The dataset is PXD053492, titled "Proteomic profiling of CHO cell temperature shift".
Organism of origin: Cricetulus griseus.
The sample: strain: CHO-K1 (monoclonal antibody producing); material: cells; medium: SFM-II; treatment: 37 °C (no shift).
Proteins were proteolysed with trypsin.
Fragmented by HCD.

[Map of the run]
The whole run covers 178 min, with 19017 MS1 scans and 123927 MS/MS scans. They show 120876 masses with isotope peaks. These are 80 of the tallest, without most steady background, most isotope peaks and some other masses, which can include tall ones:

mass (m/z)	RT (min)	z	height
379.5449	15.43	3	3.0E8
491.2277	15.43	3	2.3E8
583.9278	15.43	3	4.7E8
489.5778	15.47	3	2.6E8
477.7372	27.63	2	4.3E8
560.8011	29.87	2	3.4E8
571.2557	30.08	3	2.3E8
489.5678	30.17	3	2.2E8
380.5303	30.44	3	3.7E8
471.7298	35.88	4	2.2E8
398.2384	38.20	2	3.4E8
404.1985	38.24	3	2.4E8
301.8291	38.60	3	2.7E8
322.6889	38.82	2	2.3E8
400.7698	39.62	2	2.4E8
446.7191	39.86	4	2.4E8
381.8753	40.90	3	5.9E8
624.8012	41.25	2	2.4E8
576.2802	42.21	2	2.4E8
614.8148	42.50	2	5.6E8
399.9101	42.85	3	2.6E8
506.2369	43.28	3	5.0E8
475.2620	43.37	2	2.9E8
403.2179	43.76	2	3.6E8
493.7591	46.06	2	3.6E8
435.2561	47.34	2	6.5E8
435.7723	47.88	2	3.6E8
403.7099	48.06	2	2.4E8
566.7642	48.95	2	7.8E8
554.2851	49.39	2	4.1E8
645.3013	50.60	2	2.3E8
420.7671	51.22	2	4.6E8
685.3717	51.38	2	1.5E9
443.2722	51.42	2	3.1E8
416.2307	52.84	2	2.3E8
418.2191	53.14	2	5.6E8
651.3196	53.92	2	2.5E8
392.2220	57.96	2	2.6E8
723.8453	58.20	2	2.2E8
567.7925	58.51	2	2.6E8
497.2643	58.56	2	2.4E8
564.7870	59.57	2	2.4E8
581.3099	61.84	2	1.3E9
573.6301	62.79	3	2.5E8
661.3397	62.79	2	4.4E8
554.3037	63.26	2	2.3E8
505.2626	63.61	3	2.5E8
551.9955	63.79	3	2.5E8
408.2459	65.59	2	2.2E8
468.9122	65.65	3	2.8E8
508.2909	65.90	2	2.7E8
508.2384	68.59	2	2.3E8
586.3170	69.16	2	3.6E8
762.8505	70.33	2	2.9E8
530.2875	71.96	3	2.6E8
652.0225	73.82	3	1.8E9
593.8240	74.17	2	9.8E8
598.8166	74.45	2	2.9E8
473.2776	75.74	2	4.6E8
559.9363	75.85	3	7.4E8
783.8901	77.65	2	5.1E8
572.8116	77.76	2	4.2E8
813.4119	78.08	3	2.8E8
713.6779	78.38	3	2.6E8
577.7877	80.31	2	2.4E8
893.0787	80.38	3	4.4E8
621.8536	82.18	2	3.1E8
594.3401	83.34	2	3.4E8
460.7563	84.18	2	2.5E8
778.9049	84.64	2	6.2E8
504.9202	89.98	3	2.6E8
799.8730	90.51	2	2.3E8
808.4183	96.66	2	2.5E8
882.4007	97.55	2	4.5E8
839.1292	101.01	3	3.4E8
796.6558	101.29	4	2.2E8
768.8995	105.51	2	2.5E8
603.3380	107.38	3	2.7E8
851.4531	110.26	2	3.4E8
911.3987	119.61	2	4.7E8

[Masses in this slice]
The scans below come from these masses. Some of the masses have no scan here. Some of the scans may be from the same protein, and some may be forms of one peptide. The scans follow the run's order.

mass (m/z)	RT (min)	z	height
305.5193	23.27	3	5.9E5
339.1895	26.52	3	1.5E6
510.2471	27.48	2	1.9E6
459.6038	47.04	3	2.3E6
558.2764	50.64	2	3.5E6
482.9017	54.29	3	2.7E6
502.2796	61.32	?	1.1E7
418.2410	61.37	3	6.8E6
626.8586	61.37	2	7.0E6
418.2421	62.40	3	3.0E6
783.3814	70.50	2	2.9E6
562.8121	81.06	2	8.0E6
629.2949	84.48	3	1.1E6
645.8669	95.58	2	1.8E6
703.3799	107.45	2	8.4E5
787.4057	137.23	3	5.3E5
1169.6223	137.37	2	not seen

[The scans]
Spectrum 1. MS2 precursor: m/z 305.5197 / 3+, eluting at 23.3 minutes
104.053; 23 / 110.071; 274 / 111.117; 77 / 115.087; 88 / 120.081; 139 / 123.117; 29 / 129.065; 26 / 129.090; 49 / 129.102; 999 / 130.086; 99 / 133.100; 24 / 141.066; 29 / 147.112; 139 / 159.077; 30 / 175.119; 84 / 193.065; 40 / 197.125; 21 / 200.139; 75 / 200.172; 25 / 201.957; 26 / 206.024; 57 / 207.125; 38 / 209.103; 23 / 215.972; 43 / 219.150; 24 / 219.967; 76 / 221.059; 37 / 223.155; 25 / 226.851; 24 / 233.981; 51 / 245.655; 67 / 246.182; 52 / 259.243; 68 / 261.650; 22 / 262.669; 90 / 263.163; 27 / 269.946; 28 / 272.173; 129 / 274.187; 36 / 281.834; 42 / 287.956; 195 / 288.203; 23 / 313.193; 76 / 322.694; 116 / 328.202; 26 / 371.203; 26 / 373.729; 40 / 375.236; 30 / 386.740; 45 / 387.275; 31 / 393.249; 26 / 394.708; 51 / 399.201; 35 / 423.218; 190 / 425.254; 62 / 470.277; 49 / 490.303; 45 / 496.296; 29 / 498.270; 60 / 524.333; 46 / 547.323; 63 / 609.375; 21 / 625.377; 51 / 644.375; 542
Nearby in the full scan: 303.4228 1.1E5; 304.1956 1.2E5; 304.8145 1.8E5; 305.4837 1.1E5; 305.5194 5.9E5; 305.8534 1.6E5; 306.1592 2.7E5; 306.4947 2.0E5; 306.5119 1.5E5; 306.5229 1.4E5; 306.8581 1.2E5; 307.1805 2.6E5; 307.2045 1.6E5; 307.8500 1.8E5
Ion assignments: 115.087 -> a2 | 120.081 -> imm. F | 129.102 -> y1-H2O | 130.086 -> y1-NH3 | 147.112 -> y1 | 197.125 -> y3 2+ | 245.655 -> y4 2+ | 246.182 -> y2 | 322.694 -> y6 2+ | 375.236 -> y3-H2O | 386.740 -> y7 2+ | 393.249 -> y3 | 399.201 -> internal-PGPF | 425.254 -> b5 | 490.303 -> y4 | 498.270 -> internal-PGPFV | 547.323 -> y5 | 644.375 -> y6
Best candidate: AAKPGPFVK [0.99]
From: Adenylyl cyclase-associated protein (Cap1, G3HN88)

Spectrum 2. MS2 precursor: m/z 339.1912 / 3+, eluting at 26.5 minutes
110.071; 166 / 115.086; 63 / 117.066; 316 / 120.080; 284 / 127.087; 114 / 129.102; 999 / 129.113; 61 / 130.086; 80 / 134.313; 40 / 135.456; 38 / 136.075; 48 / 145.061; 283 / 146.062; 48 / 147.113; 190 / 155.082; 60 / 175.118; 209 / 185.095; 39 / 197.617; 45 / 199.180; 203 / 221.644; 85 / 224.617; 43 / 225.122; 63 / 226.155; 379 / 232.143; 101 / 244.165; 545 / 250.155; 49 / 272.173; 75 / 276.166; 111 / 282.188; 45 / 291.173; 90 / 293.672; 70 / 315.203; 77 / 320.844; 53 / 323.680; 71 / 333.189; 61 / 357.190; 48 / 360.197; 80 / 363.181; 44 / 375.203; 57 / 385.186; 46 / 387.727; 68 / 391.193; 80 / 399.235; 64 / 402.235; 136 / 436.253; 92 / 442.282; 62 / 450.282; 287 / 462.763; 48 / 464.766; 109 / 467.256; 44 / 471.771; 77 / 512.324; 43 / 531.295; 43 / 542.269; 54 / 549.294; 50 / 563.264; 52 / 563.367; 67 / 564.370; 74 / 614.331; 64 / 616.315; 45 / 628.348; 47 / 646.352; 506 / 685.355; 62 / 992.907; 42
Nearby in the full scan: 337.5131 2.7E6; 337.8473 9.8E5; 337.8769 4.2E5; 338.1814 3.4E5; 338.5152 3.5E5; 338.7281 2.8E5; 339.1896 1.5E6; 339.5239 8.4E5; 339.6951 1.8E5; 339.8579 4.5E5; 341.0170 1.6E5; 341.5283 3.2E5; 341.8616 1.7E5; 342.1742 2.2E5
Ion assignments: 117.066 -> a2 | 120.080 -> imm. F | 129.102 -> y1-H2O | 130.086 -> y1-NH3 | 145.061 -> b2 | 146.062 -> b2 M+1 | 147.113 -> y1 | 226.155 -> y2-H2O | 244.165 -> y2 | 291.173 -> y8 3+ | 315.203 -> y3 | 323.680 -> y6 2+ | 333.189 -> precursor-H2O 3+ | 387.727 -> y7 2+ | 402.235 -> y4 | 436.253 -> y8 2+ | 464.766 -> y9 2+ | 467.256 -> b5 | 531.295 -> y5-H2O | 549.294 -> y5 | 614.331 -> b6 | 628.348 -> y6-H2O | 646.352 -> y6
Best candidate: SGPKPFSAPK [0.99]
From: Adenylyl cyclase-associated protein (Cap1, G3HN88)

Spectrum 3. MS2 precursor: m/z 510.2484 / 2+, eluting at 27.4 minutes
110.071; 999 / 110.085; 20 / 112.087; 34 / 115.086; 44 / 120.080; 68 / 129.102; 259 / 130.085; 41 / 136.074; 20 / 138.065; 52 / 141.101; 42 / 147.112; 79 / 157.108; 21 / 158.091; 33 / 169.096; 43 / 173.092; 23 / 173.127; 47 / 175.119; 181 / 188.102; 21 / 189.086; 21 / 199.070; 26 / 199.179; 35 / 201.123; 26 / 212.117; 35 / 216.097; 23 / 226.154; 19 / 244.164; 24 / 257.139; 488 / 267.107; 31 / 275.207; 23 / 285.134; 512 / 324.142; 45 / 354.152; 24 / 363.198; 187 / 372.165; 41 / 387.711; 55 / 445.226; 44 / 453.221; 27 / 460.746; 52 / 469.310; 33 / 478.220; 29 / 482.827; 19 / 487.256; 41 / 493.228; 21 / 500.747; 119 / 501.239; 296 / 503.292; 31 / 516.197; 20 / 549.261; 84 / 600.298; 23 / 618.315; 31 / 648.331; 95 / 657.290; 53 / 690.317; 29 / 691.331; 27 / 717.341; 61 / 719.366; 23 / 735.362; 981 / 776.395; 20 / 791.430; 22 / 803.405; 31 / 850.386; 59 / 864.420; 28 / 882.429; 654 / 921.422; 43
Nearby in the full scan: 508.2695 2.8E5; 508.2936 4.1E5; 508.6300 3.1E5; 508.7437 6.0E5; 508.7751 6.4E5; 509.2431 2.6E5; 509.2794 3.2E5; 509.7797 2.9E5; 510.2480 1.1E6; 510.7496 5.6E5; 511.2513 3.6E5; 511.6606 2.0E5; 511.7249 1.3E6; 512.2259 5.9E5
Ion assignments: 110.071 -> imm. H | 112.087 -> imm. R-NH3 | 120.080 -> imm. F | 157.108 -> y1-H2O | 158.091 -> y1-NH3 | 175.119 -> y1 | 189.086 -> internal-TS | 257.139 -> a2 | 285.134 -> b2 | 354.152 -> b3-H2O | 363.198 -> y3 | 372.165 -> b3 | 453.221 -> b4-H2O | 478.220 -> y4 | 501.239 -> precursor-H2O 2+ | 549.261 -> y5 | 648.331 -> y6 | 657.290 -> b6 | 735.362 -> y7 | 864.420 -> y8-H2O | 882.429 -> y8
Best candidate: HFSVADTSR [0.99]
From: Ubiquitin-like protein 4A (Ubl4a, A0A061HZ59)

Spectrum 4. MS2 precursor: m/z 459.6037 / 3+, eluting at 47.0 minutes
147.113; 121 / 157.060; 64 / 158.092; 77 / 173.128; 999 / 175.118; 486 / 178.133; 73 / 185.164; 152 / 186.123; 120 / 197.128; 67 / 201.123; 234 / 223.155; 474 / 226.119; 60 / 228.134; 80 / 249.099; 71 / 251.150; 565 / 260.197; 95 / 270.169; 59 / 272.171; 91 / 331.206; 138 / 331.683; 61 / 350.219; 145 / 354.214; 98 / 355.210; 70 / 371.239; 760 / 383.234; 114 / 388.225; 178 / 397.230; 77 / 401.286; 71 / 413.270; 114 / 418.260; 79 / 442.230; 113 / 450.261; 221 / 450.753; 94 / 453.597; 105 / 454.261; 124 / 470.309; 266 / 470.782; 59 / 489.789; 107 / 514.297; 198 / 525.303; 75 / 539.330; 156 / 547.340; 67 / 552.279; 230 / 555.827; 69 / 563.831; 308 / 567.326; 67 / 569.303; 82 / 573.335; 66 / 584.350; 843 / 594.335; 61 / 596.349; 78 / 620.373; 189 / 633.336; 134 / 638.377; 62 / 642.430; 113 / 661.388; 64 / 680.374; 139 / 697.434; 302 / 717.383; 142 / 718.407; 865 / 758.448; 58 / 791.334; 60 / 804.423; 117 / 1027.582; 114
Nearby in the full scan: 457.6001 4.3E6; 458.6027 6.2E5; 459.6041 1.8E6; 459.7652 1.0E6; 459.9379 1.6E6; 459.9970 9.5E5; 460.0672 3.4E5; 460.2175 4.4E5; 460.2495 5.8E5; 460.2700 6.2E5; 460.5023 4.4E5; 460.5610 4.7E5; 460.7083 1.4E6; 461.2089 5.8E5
Ion assignments: 158.092 -> y1-NH3 | 175.118 -> y1 | 186.123 -> y3 2+ | 197.128 -> internal-VP | 223.155 -> a2 | 228.134 -> internal-LN | 251.150 -> b2 | 331.683 -> b6-H2O 2+ | 350.219 -> b3 | 354.214 -> y3-NH3 | 371.239 -> y3 | 388.225 -> b7-H2O 2+ | 397.230 -> b7 2+ | 413.270 -> y7 2+ | 453.597 -> precursor-H2O 3+ | 470.309 -> y4 | 470.782 -> y8 2+ | 514.297 -> y9 2+ | 552.279 -> b5 | 563.831 -> y10 2+ | 567.326 -> y5-NH3 | 584.350 -> y5 | 620.373 -> y11 2+ | 680.374 -> b6 | 697.434 -> y6 | 1027.582 -> y9
Best candidate: HLVSDKLNVPVR [0.99]
From: Ubiquitin-like protein 4A (Ubl4a, A0A061HZ59)

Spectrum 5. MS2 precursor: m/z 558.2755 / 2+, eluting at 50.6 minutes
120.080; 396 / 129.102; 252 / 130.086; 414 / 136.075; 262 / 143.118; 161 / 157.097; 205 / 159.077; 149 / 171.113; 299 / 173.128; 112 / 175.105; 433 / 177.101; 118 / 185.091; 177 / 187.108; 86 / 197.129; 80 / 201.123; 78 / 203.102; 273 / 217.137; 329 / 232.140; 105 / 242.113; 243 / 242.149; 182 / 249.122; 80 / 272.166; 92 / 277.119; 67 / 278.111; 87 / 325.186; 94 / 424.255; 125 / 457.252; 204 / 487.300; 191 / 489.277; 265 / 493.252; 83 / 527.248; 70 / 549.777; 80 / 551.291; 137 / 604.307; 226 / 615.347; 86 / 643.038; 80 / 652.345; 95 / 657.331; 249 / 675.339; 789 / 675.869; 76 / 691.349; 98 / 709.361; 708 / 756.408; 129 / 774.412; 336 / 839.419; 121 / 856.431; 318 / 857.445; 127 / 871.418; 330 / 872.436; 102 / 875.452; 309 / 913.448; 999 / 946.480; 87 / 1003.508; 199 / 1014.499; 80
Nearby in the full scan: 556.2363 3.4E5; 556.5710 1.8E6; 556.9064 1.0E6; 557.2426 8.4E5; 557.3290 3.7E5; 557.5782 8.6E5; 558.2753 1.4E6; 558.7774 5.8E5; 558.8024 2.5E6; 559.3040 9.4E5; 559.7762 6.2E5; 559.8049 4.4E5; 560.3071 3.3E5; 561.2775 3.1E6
Ion assignments: 120.080 -> imm. F | 136.075 -> imm. Y | 175.105 -> a2 | 185.091 -> b2-H2O | 203.102 -> b2 | 242.113 -> b3-H2O | 551.291 -> y4 | 652.345 -> y5 | 691.349 -> y6-H2O | 709.361 -> y6 | 856.431 -> y7 | 913.448 -> y8 | 1014.499 -> y9
Best candidate: TTGFGTNYVR [0.99]
From: 3-keto-steroid reductase/17-beta-hydroxysteroid dehydrogenase 7 (Hsd17b7, A0A8C2LZB1)

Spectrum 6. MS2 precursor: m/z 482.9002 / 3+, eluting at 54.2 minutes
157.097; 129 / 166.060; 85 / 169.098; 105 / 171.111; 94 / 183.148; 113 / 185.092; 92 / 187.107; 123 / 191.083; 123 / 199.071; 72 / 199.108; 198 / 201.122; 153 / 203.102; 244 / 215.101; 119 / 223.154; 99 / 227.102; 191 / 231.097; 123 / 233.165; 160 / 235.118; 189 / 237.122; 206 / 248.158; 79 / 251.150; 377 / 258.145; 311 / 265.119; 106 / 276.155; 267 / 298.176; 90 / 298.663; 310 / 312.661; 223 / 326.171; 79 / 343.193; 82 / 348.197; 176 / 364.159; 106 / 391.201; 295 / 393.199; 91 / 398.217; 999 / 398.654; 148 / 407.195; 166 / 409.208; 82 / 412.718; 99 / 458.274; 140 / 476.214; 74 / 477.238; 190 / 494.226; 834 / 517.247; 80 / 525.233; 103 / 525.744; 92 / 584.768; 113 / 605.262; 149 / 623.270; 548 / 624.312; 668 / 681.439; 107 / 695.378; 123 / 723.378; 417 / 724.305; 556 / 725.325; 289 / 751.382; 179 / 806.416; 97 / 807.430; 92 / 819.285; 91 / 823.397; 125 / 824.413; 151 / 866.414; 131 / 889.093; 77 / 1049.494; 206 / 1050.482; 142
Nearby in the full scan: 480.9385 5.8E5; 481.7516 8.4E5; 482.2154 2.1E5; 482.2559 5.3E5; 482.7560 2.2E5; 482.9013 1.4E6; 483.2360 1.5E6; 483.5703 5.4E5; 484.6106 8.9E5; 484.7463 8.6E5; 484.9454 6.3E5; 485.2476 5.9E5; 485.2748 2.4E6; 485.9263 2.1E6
Ion assignments: 199.108 -> internal-PE-CO | 201.122 -> internal-VT | 203.102 -> internal-TE-CO | 223.154 -> internal-LH-CO | 227.102 -> internal-PE | 231.097 -> internal-TE | 233.165 -> a2 | 235.118 -> internal-HP | 251.150 -> internal-LH | 258.145 -> y2-H2O | 276.155 -> y2 | 312.661 -> b5 2+ | 326.171 -> internal-PEV | 364.159 -> internal-HPE | 398.217 -> b3 | 407.195 -> y3 | 412.718 -> b7 2+ | 476.214 -> y4-H2O | 477.238 -> b8 2+ | 494.226 -> y4 | 584.768 -> y10-H2O 2+ | 605.262 -> y5-H2O | 623.270 -> y5 | 624.312 -> b5 | 723.378 -> b6 | 806.416 -> b7-H2O
Best candidate: FLHPEVTESMEK [0.99]
From: Ubiquitin-like protein 4A (Ubl4a, A0A061HZ59)

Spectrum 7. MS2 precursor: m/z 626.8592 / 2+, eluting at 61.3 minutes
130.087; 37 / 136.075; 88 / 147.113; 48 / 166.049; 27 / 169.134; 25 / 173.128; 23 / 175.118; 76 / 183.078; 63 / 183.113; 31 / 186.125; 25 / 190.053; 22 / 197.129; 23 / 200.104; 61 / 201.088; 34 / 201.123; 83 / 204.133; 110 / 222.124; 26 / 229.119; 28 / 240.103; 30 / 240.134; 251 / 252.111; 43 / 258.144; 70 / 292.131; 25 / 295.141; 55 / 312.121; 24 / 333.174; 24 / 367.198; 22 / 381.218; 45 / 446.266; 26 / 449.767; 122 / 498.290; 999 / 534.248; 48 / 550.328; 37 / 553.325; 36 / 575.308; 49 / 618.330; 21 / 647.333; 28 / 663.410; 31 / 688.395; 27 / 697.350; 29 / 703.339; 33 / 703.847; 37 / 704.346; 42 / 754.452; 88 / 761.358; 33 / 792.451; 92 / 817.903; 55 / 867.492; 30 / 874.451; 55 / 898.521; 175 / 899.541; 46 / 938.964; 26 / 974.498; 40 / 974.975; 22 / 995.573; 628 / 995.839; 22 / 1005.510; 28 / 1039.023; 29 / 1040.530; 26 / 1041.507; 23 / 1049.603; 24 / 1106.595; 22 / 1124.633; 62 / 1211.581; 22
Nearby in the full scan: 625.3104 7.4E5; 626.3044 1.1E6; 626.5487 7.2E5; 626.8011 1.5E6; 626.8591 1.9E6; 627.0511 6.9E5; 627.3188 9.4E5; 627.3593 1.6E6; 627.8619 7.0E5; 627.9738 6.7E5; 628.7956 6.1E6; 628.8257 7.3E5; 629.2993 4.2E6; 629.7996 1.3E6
Ion assignments: 130.087 -> y1-NH3 | 147.113 -> y1 | 186.125 -> y2-H2O | 204.133 -> y2 | 240.134 -> b2-H2O | 258.144 -> b2 | 333.174 -> y3 | 446.266 -> y4 | 449.767 -> y8 2+ | 498.290 -> y9 2+ | 550.328 -> internal-PPLLE | 575.308 -> y5 | 663.410 -> internal-PPLLEL | 688.395 -> y6 | 898.521 -> y8 | 995.573 -> y9 | 1049.603 -> b9 | 1106.595 -> b10 | 1124.633 -> y10
Best candidate: KEPPLLELEGK [0.99]
From: Adenylyl cyclase-associated protein (Cap1, G3HN88)

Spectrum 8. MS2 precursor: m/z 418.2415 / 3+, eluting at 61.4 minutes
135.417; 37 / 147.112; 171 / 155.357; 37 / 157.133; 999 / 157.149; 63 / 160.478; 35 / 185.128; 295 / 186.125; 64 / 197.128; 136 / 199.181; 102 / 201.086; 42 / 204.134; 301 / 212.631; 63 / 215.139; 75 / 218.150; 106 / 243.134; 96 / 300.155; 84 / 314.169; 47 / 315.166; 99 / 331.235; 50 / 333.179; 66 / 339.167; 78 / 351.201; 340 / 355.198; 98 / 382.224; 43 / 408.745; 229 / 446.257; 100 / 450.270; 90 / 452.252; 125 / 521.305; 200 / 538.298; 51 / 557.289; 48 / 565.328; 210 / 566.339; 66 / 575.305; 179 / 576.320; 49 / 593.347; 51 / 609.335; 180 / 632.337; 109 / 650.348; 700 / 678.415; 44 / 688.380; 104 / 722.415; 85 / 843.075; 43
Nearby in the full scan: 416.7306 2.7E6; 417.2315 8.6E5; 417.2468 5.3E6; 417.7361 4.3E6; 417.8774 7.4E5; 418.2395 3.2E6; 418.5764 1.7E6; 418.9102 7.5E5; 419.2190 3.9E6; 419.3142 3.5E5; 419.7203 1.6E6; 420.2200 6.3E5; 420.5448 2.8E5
Same neutral mass as scan 7, at another charge and at about the same time. Recurring here: scan 7's y1, y2, y3, y4, y5 and y6.
Ion assignments: 147.112 -> y1 | 186.125 -> y2-H2O | 204.134 -> y2 | 300.155 -> internal-LEG | 315.166 -> y3-H2O | 333.179 -> y3 | 355.198 -> b3 | 446.257 -> y4 | 452.252 -> b4 | 557.289 -> y5-H2O | 565.328 -> b5 | 575.305 -> y5 | 678.415 -> b6 | 688.380 -> y6
Best candidate: KEPPLLELEGK [0.99]
From: Adenylyl cyclase-associated protein (Cap1, G3HN88)
Looks chimeric with: ALEAVFGK [z=2] - 185.128 -> b2 | 314.169 -> b3 | 351.201 -> y3 | 450.270 -> y4 | 521.305 -> y5 | 650.348 -> y6

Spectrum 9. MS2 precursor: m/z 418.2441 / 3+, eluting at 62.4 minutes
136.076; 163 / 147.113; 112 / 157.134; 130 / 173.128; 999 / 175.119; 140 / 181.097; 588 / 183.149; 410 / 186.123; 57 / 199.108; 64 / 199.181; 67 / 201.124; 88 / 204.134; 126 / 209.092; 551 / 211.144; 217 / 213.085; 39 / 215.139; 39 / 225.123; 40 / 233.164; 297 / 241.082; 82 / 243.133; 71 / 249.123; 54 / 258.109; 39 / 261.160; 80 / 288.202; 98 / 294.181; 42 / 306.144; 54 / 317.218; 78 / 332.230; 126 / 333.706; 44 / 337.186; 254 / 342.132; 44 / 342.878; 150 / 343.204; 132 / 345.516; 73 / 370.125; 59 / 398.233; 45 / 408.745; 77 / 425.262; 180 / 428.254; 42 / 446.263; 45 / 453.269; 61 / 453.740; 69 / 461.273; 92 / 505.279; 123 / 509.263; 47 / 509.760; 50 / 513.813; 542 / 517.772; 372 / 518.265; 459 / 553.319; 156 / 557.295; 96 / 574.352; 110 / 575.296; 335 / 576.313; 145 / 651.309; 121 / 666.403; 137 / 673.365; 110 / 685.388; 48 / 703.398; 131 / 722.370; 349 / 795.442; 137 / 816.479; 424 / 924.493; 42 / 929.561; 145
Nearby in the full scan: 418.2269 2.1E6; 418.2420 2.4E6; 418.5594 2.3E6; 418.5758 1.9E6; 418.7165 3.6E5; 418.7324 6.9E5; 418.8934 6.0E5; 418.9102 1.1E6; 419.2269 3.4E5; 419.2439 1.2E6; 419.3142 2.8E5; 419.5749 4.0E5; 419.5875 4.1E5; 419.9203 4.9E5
Ion assignments: 147.113 -> y1 | 199.108 -> a2 | 209.092 -> b2-H2O | 306.144 -> b3-H2O | 332.230 -> y3 | 342.878 -> y9 3+ | 343.204 -> y6-H2O 2+ | 408.745 -> y7 2+ | 428.254 -> internal-LEGK | 453.269 -> internal-PLLE | 461.273 -> y4 | 513.813 -> y9 2+ | 574.352 -> y5 | 685.388 -> y6-H2O | 703.398 -> y6 | 816.479 -> y7 | 929.561 -> y8
Best candidate: EPPLLELEGKK [0.95]
From: Adenylyl cyclase-associated protein (Cap1, G3HN88)
Looks chimeric with: SIQEELQHLR [z=3] - 175.119 -> y1 | 201.124 -> b2 | 288.202 -> y2 | 425.262 -> y3 | 553.319 -> y4 | 666.403 -> y5 | 795.442 -> y6 | 924.493 -> y7

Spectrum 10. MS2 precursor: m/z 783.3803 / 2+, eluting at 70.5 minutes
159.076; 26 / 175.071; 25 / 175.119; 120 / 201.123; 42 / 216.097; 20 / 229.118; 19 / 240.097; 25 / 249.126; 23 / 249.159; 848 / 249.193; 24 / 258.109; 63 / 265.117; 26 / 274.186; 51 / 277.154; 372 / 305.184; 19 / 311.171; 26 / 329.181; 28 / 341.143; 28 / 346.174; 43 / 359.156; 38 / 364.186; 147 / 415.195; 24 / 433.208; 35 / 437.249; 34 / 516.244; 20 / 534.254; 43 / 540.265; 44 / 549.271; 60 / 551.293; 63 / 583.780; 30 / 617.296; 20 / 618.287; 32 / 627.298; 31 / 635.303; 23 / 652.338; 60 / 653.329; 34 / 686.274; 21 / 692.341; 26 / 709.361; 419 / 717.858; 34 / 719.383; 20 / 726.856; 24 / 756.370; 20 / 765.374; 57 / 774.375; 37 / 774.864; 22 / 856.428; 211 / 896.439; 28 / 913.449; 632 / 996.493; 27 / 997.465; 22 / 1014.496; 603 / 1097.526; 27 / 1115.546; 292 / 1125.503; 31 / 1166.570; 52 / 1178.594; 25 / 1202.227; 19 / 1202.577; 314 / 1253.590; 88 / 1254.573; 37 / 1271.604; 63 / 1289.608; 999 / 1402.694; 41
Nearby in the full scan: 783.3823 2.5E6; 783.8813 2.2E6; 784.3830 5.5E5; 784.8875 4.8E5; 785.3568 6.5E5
Relative to scan 5, this peptide measures about 450.21 Da heavier. Shared peaks include scan 5's y4, y5, y6, y7, y8 and y9.
Ion assignments: 159.076 -> internal-TG | 175.071 -> internal-SS | 175.119 -> y1 | 201.123 -> internal-LS | 216.097 -> internal-TN | 249.159 -> a2 | 274.186 -> y2 | 277.154 -> b2 | 346.174 -> b3-H2O | 364.186 -> b3 | 433.208 -> b4-H2O | 437.249 -> y3 | 534.254 -> b5-H2O | 549.271 -> y10-H2O 2+ | 551.293 -> y4 | 635.303 -> b6-H2O | 652.338 -> y5 | 692.341 -> y6-NH3 | 709.361 -> y6 | 774.375 -> precursor-H2O 2+ | 774.864 -> precursor-NH3 2+ | 856.428 -> y7 | 913.449 -> y8 | 996.493 -> y9-H2O | 997.465 -> b10-H2O | 1014.496 -> y9 | 1097.526 -> y10-H2O | 1115.546 -> y10 | 1202.577 -> y11 | 1271.604 -> y12-H2O | 1289.608 -> y12 | 1402.694 -> y13
Best candidate: YLSSTTGFGTNYVR [0.99]
From: 3-keto-steroid reductase/17-beta-hydroxysteroid dehydrogenase 7 (Hsd17b7, A0A8C2LZB1)

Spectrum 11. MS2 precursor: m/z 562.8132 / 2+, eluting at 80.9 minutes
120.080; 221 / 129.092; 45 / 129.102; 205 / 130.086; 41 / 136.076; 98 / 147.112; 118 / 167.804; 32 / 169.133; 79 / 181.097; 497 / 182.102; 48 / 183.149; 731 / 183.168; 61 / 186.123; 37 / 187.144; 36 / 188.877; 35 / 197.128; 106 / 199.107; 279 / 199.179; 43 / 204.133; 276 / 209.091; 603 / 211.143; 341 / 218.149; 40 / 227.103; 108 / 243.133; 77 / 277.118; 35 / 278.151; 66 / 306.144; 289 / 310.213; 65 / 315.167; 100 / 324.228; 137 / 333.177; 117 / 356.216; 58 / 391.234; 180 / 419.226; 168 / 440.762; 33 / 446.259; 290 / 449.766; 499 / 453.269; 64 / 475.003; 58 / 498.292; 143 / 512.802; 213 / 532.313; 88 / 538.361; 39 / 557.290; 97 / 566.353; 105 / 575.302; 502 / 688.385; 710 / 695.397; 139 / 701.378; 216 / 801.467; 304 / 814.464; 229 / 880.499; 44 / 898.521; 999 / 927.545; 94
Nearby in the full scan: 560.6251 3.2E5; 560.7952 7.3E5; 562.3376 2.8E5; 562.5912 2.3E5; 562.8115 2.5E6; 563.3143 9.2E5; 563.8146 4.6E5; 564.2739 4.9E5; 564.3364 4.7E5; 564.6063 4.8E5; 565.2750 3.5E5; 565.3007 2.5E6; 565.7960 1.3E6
Relative to scan 8, this peptide measures about 128.09 Da lighter. Shared peaks include scan 8's y1, y2, y3, y4, y5 and y6. Shifted by that mass: scan 8's b3 to 227.103 (b2 here).
Ion assignments: 129.102 -> y1-H2O | 130.086 -> y1-NH3 | 147.112 -> y1 | 183.149 -> internal-PL-CO | 186.123 -> y2-H2O | 199.107 -> a2 | 204.133 -> y2 | 209.091 -> b2-H2O | 211.143 -> internal-PL | 227.103 -> b2 | 243.133 -> internal-LE | 306.144 -> b3-H2O | 315.167 -> y3-H2O | 324.228 -> internal-PLL | 333.177 -> y3 | 356.216 -> internal-LLE | 419.226 -> b4-H2O | 440.762 -> y8-H2O 2+ | 446.259 -> y4 | 449.766 -> y8 2+ | 453.269 -> internal-PLLE | 498.292 -> y9 2+ | 532.313 -> b5-H2O | 557.290 -> y5-H2O | 566.353 -> internal-PLLEL | 575.302 -> y5 | 688.385 -> y6 | 695.397 -> internal-PLLELE | 801.467 -> y7 | 898.521 -> y8
Best candidate: EPPLLELEGK [0.99]
From: Adenylyl cyclase-associated protein (Cap1, G3HN88)

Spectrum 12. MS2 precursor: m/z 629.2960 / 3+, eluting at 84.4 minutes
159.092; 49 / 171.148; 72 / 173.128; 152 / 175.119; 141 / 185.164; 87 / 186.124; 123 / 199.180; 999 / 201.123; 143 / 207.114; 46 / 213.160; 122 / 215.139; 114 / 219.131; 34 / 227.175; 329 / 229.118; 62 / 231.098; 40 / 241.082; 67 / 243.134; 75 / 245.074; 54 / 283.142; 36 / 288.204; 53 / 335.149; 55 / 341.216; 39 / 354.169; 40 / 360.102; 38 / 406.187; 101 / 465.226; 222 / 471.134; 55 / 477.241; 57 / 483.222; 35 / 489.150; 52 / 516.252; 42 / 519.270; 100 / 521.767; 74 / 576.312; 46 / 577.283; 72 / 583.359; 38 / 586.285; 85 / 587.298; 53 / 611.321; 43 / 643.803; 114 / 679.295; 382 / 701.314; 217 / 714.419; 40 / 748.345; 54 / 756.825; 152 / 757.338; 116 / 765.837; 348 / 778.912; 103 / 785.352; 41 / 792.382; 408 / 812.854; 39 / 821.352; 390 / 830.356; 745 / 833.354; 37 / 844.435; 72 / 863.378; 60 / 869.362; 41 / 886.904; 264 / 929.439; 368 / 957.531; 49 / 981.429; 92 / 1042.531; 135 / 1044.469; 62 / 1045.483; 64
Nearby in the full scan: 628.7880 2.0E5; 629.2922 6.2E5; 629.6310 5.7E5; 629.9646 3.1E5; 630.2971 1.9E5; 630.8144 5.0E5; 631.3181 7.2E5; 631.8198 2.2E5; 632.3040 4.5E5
Ion assignments: 175.119 -> y1 | 199.180 -> a2 | 215.139 -> internal-LE-CO | 227.175 -> b2 | 243.134 -> internal-LE | 245.074 -> internal-ED | 335.149 -> y2 | 360.102 -> internal-EDD | 406.187 -> y3 | 465.226 -> y7 2+ | 489.150 -> internal-EEDD | 519.270 -> y4 | 521.767 -> y8 2+ | 577.283 -> y9-H2O 2+ | 586.285 -> y9 2+ | 643.803 -> y10 2+ | 679.295 -> y5 | 701.314 -> y11 2+ | 756.825 -> y12-H2O 2+ | 765.837 -> y12 2+ | 792.382 -> y6 | 821.352 -> y13-H2O 2+ | 830.356 -> y13 2+ | 886.904 -> y14 2+ | 929.439 -> y7 | 1042.531 -> y8
Best candidate: LLEEDDELHLC[Carbamidomethyl]LAC[Carbamidomethyl]R [0.99]
From: 3-keto-steroid reductase/17-beta-hydroxysteroid dehydrogenase 7 (Hsd17b7, A0A8C2LZB1)

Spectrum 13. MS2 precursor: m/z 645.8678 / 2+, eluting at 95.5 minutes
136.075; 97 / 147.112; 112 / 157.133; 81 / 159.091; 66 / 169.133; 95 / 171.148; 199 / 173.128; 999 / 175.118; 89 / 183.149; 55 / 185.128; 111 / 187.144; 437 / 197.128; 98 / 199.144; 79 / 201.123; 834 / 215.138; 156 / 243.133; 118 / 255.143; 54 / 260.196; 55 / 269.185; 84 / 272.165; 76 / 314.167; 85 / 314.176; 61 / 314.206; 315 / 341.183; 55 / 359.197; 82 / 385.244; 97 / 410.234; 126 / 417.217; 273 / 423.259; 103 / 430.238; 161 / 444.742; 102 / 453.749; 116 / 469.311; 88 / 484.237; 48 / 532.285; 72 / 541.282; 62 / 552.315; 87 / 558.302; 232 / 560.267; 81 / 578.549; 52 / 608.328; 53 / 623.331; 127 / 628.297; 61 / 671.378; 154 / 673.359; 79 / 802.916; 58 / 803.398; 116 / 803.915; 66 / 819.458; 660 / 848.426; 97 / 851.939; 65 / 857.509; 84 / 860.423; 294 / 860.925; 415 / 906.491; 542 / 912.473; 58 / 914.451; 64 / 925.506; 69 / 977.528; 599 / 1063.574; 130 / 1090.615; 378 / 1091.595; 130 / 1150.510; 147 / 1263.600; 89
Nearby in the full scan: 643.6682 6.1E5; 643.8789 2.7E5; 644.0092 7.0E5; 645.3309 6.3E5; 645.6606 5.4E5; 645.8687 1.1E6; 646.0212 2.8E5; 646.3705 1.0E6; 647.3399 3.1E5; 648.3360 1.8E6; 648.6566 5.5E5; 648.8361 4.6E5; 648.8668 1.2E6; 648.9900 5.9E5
Ion assignments: 136.075 -> imm. Y | 147.112 -> y1 | 157.133 -> internal-LA-CO | 169.133 -> internal-PV-CO | 173.128 -> a2 | 185.128 -> internal-LA | 197.128 -> internal-PV | 201.123 -> b2 | 260.196 -> y2 | 314.206 -> b3 | 385.244 -> b4 | 410.234 -> y7 2+ | 423.259 -> y3 | 444.742 -> y8-H2O 2+ | 453.749 -> y8 2+ | 560.267 -> internal-PVAEY | 623.331 -> y5 | 819.458 -> y7 | 906.491 -> y8 | 977.528 -> y9 | 1090.615 -> y10
Best candidate: SLLASPVAEYLK [0.99]
From: Adenylyl cyclase-associated protein (Cap1, G3HN88)

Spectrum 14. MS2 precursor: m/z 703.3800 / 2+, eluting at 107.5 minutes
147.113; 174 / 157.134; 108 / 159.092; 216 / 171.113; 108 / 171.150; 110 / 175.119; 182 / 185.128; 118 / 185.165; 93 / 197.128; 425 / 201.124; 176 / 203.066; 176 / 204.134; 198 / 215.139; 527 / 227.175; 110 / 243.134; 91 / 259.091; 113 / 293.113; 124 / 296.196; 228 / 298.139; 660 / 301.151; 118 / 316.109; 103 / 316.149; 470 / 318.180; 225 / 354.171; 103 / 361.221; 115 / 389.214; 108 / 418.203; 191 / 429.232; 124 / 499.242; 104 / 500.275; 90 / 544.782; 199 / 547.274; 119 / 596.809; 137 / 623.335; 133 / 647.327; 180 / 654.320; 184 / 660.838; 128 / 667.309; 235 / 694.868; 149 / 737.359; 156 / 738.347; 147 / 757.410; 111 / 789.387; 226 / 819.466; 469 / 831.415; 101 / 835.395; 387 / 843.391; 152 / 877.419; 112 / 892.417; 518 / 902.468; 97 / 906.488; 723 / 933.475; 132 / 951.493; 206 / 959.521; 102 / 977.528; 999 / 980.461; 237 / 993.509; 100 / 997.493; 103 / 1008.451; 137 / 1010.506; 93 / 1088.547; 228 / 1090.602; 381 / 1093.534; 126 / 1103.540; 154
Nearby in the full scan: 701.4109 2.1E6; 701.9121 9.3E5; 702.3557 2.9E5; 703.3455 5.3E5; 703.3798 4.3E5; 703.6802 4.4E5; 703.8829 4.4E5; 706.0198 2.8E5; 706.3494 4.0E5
Compared with scan 13, the neutral mass is about 115.02 Da heavier. The peaks in common include that scan's y1, y5, y7, y8, y9 and y10. Shifted by that mass: that scan's b2 to 316.149 (b3 here), b3 to 429.232 (b4 here), b4 to 500.275 (b5 here).
Ion assignments: 147.113 -> y1 | 203.066 -> b2 | 298.139 -> b3-H2O | 316.149 -> b3 | 429.232 -> b4 | 500.275 -> b5 | 623.335 -> y5 | 694.868 -> precursor-NH3 2+ | 819.466 -> y7 | 906.488 -> y8 | 959.521 -> y9-H2O | 977.528 -> y9 | 1090.602 -> y10
Best candidate: DSLLASPVAEYLK [0.99]
From: Adenylyl cyclase-associated protein (Cap1, G3HN88)

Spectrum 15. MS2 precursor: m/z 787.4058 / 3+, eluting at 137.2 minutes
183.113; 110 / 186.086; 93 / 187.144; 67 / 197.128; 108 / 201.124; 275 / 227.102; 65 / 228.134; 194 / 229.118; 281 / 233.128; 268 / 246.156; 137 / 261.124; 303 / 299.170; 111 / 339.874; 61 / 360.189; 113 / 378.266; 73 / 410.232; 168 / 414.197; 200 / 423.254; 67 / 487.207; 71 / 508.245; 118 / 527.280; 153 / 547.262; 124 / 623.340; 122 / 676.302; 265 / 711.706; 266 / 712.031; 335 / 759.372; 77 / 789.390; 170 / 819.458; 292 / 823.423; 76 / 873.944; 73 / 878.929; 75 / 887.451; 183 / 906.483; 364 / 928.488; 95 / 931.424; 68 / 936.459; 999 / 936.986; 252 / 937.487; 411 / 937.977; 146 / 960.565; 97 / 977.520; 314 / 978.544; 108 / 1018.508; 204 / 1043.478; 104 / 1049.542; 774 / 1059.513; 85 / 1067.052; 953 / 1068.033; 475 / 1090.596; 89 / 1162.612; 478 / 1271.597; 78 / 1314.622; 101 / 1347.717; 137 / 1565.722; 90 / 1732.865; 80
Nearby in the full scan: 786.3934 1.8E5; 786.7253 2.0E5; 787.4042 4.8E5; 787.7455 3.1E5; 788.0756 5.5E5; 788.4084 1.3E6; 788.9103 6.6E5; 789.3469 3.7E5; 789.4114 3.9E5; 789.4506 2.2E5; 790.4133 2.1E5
Against scan 14, this peptide measures about 954.45 Da heavier. Recurring here: scan 14's y5, y7, y8, y9 and y10.
Ion assignments: 228.134 -> b3 | 299.170 -> internal-VQA | 360.189 -> internal-VPY | 410.232 -> y7 2+ | 423.254 -> y3 | 623.340 -> y5 | 819.458 -> y7 | 823.423 -> y15 2+ | 878.929 -> y16-NH3 2+ | 887.451 -> y16 2+ | 906.483 -> y8 | 928.488 -> y17-NH3 2+ | 936.986 -> y17 2+ | 937.487 -> y17 2+ M+1 | 977.520 -> y9 | 1018.508 -> y18 2+ | 1067.052 -> y19 2+ | 1090.596 -> y10
Best candidate: GAVPYVQAFDSLLASPVAEYLK, carrying a sodium ion in place of a proton (+21.982 Da) at an undetermined site [0.90]
From: Adenylyl cyclase-associated protein (Cap1, G3HN88)

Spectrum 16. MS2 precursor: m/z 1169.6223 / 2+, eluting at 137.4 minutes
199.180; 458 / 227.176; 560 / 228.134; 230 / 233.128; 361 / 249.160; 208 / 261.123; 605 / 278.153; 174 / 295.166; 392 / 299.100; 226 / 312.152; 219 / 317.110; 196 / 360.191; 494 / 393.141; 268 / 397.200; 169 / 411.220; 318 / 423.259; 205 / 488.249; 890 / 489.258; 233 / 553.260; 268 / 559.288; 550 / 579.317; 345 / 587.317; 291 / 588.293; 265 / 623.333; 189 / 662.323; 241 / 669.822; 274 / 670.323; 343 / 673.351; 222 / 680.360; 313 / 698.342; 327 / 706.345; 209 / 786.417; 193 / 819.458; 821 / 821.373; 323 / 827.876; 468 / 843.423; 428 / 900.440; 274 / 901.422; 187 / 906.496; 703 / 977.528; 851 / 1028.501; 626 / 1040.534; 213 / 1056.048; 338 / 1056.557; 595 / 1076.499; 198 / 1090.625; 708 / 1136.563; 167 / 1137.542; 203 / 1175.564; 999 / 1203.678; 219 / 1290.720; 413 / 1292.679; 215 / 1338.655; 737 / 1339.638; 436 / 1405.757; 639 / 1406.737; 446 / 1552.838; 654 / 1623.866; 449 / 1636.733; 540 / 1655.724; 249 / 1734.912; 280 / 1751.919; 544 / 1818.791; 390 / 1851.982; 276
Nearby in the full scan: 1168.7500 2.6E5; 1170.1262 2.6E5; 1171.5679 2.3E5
Relative to scan 15, the neutral mass is about 21.97 Da lighter. Recurring here: that scan's b3, y3, y5, y7, y8 and y9. Shifted by that mass, divided by the ion's charge: scan 15's y19 2+ to 1056.048.
Ion assignments: 228.134 -> b3 | 360.191 -> internal-VPY | 423.259 -> y3 | 488.249 -> b5 | 559.288 -> internal-PYVQA | 587.317 -> b6 | 623.333 -> y5 | 673.351 -> internal-PVAEYL | 698.342 -> b7-NH3 | 786.417 -> b8 | 819.458 -> y7 | 906.496 -> y8 | 977.528 -> y9 | 1056.048 -> y19 2+ | 1056.557 -> y19 2+ M+1 | 1090.625 -> y10 | 1203.678 -> y11 | 1290.720 -> y12 | 1405.757 -> y13 | 1552.838 -> y14 | 1623.866 -> y15 | 1734.912 -> y16-NH3 | 1751.919 -> y16
Best candidate: GAVPYVQAFDSLLASPVAEYLK [0.99]
From: Adenylyl cyclase-associated protein (Cap1, G3HN88)

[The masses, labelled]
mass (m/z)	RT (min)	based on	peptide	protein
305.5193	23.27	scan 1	AAKPGPFVK	Cap1
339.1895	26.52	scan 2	SGPKPFSAPK	Cap1
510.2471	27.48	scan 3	HFSVADTSR	Ubl4a
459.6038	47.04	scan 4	HLVSDKLNVPVR	Ubl4a
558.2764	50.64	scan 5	TTGFGTNYVR	Hsd17b7
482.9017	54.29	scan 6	FLHPEVTESMEK	Ubl4a
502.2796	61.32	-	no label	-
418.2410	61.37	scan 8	KEPPLLELEGK	Cap1
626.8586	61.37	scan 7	KEPPLLELEGK	Cap1
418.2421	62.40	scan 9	EPPLLELEGKK	Cap1
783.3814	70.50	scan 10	YLSSTTGFGTNYVR	Hsd17b7
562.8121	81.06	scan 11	EPPLLELEGK	Cap1
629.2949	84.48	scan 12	LLEEDDELHLC[Carbamidomethyl]LAC[Carbamidomethyl]R	Hsd17b7
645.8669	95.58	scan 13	SLLASPVAEYLK	Cap1
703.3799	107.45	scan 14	DSLLASPVAEYLK	Cap1
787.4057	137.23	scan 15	GAVPYVQAFDSLLASPVAEYLK plus a sodium ion in place of a proton (+21.982 Da), site not determined	Cap1
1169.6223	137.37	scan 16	GAVPYVQAFDSLLASPVAEYLK	Cap1

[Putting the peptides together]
- Scans 1, 2, 7, 8, 9, 11, 13, 14, 15 and 16: 8 peptides of Adenylyl cyclase-associated protein (Cap1, G3HN88). These scans cover residues 38-59, 146-154, 294-303 and 316-327 of its 474 residues.
- Scans 3, 4 and 6: 3 peptides of Ubiquitin-like protein 4A (Ubl4a, A0A061HZ59). These scans cover residues 28-39, 106-114 and 142-153 of its 157 residues.
- Scans 5, 10 and 12: 3 peptides of 3-keto-steroid reductase/17-beta-hydroxysteroid dehydrogenase 7 (Hsd17b7, A0A8C2LZB1). These scans cover residues 22-36 and 285-298 of its 334 residues.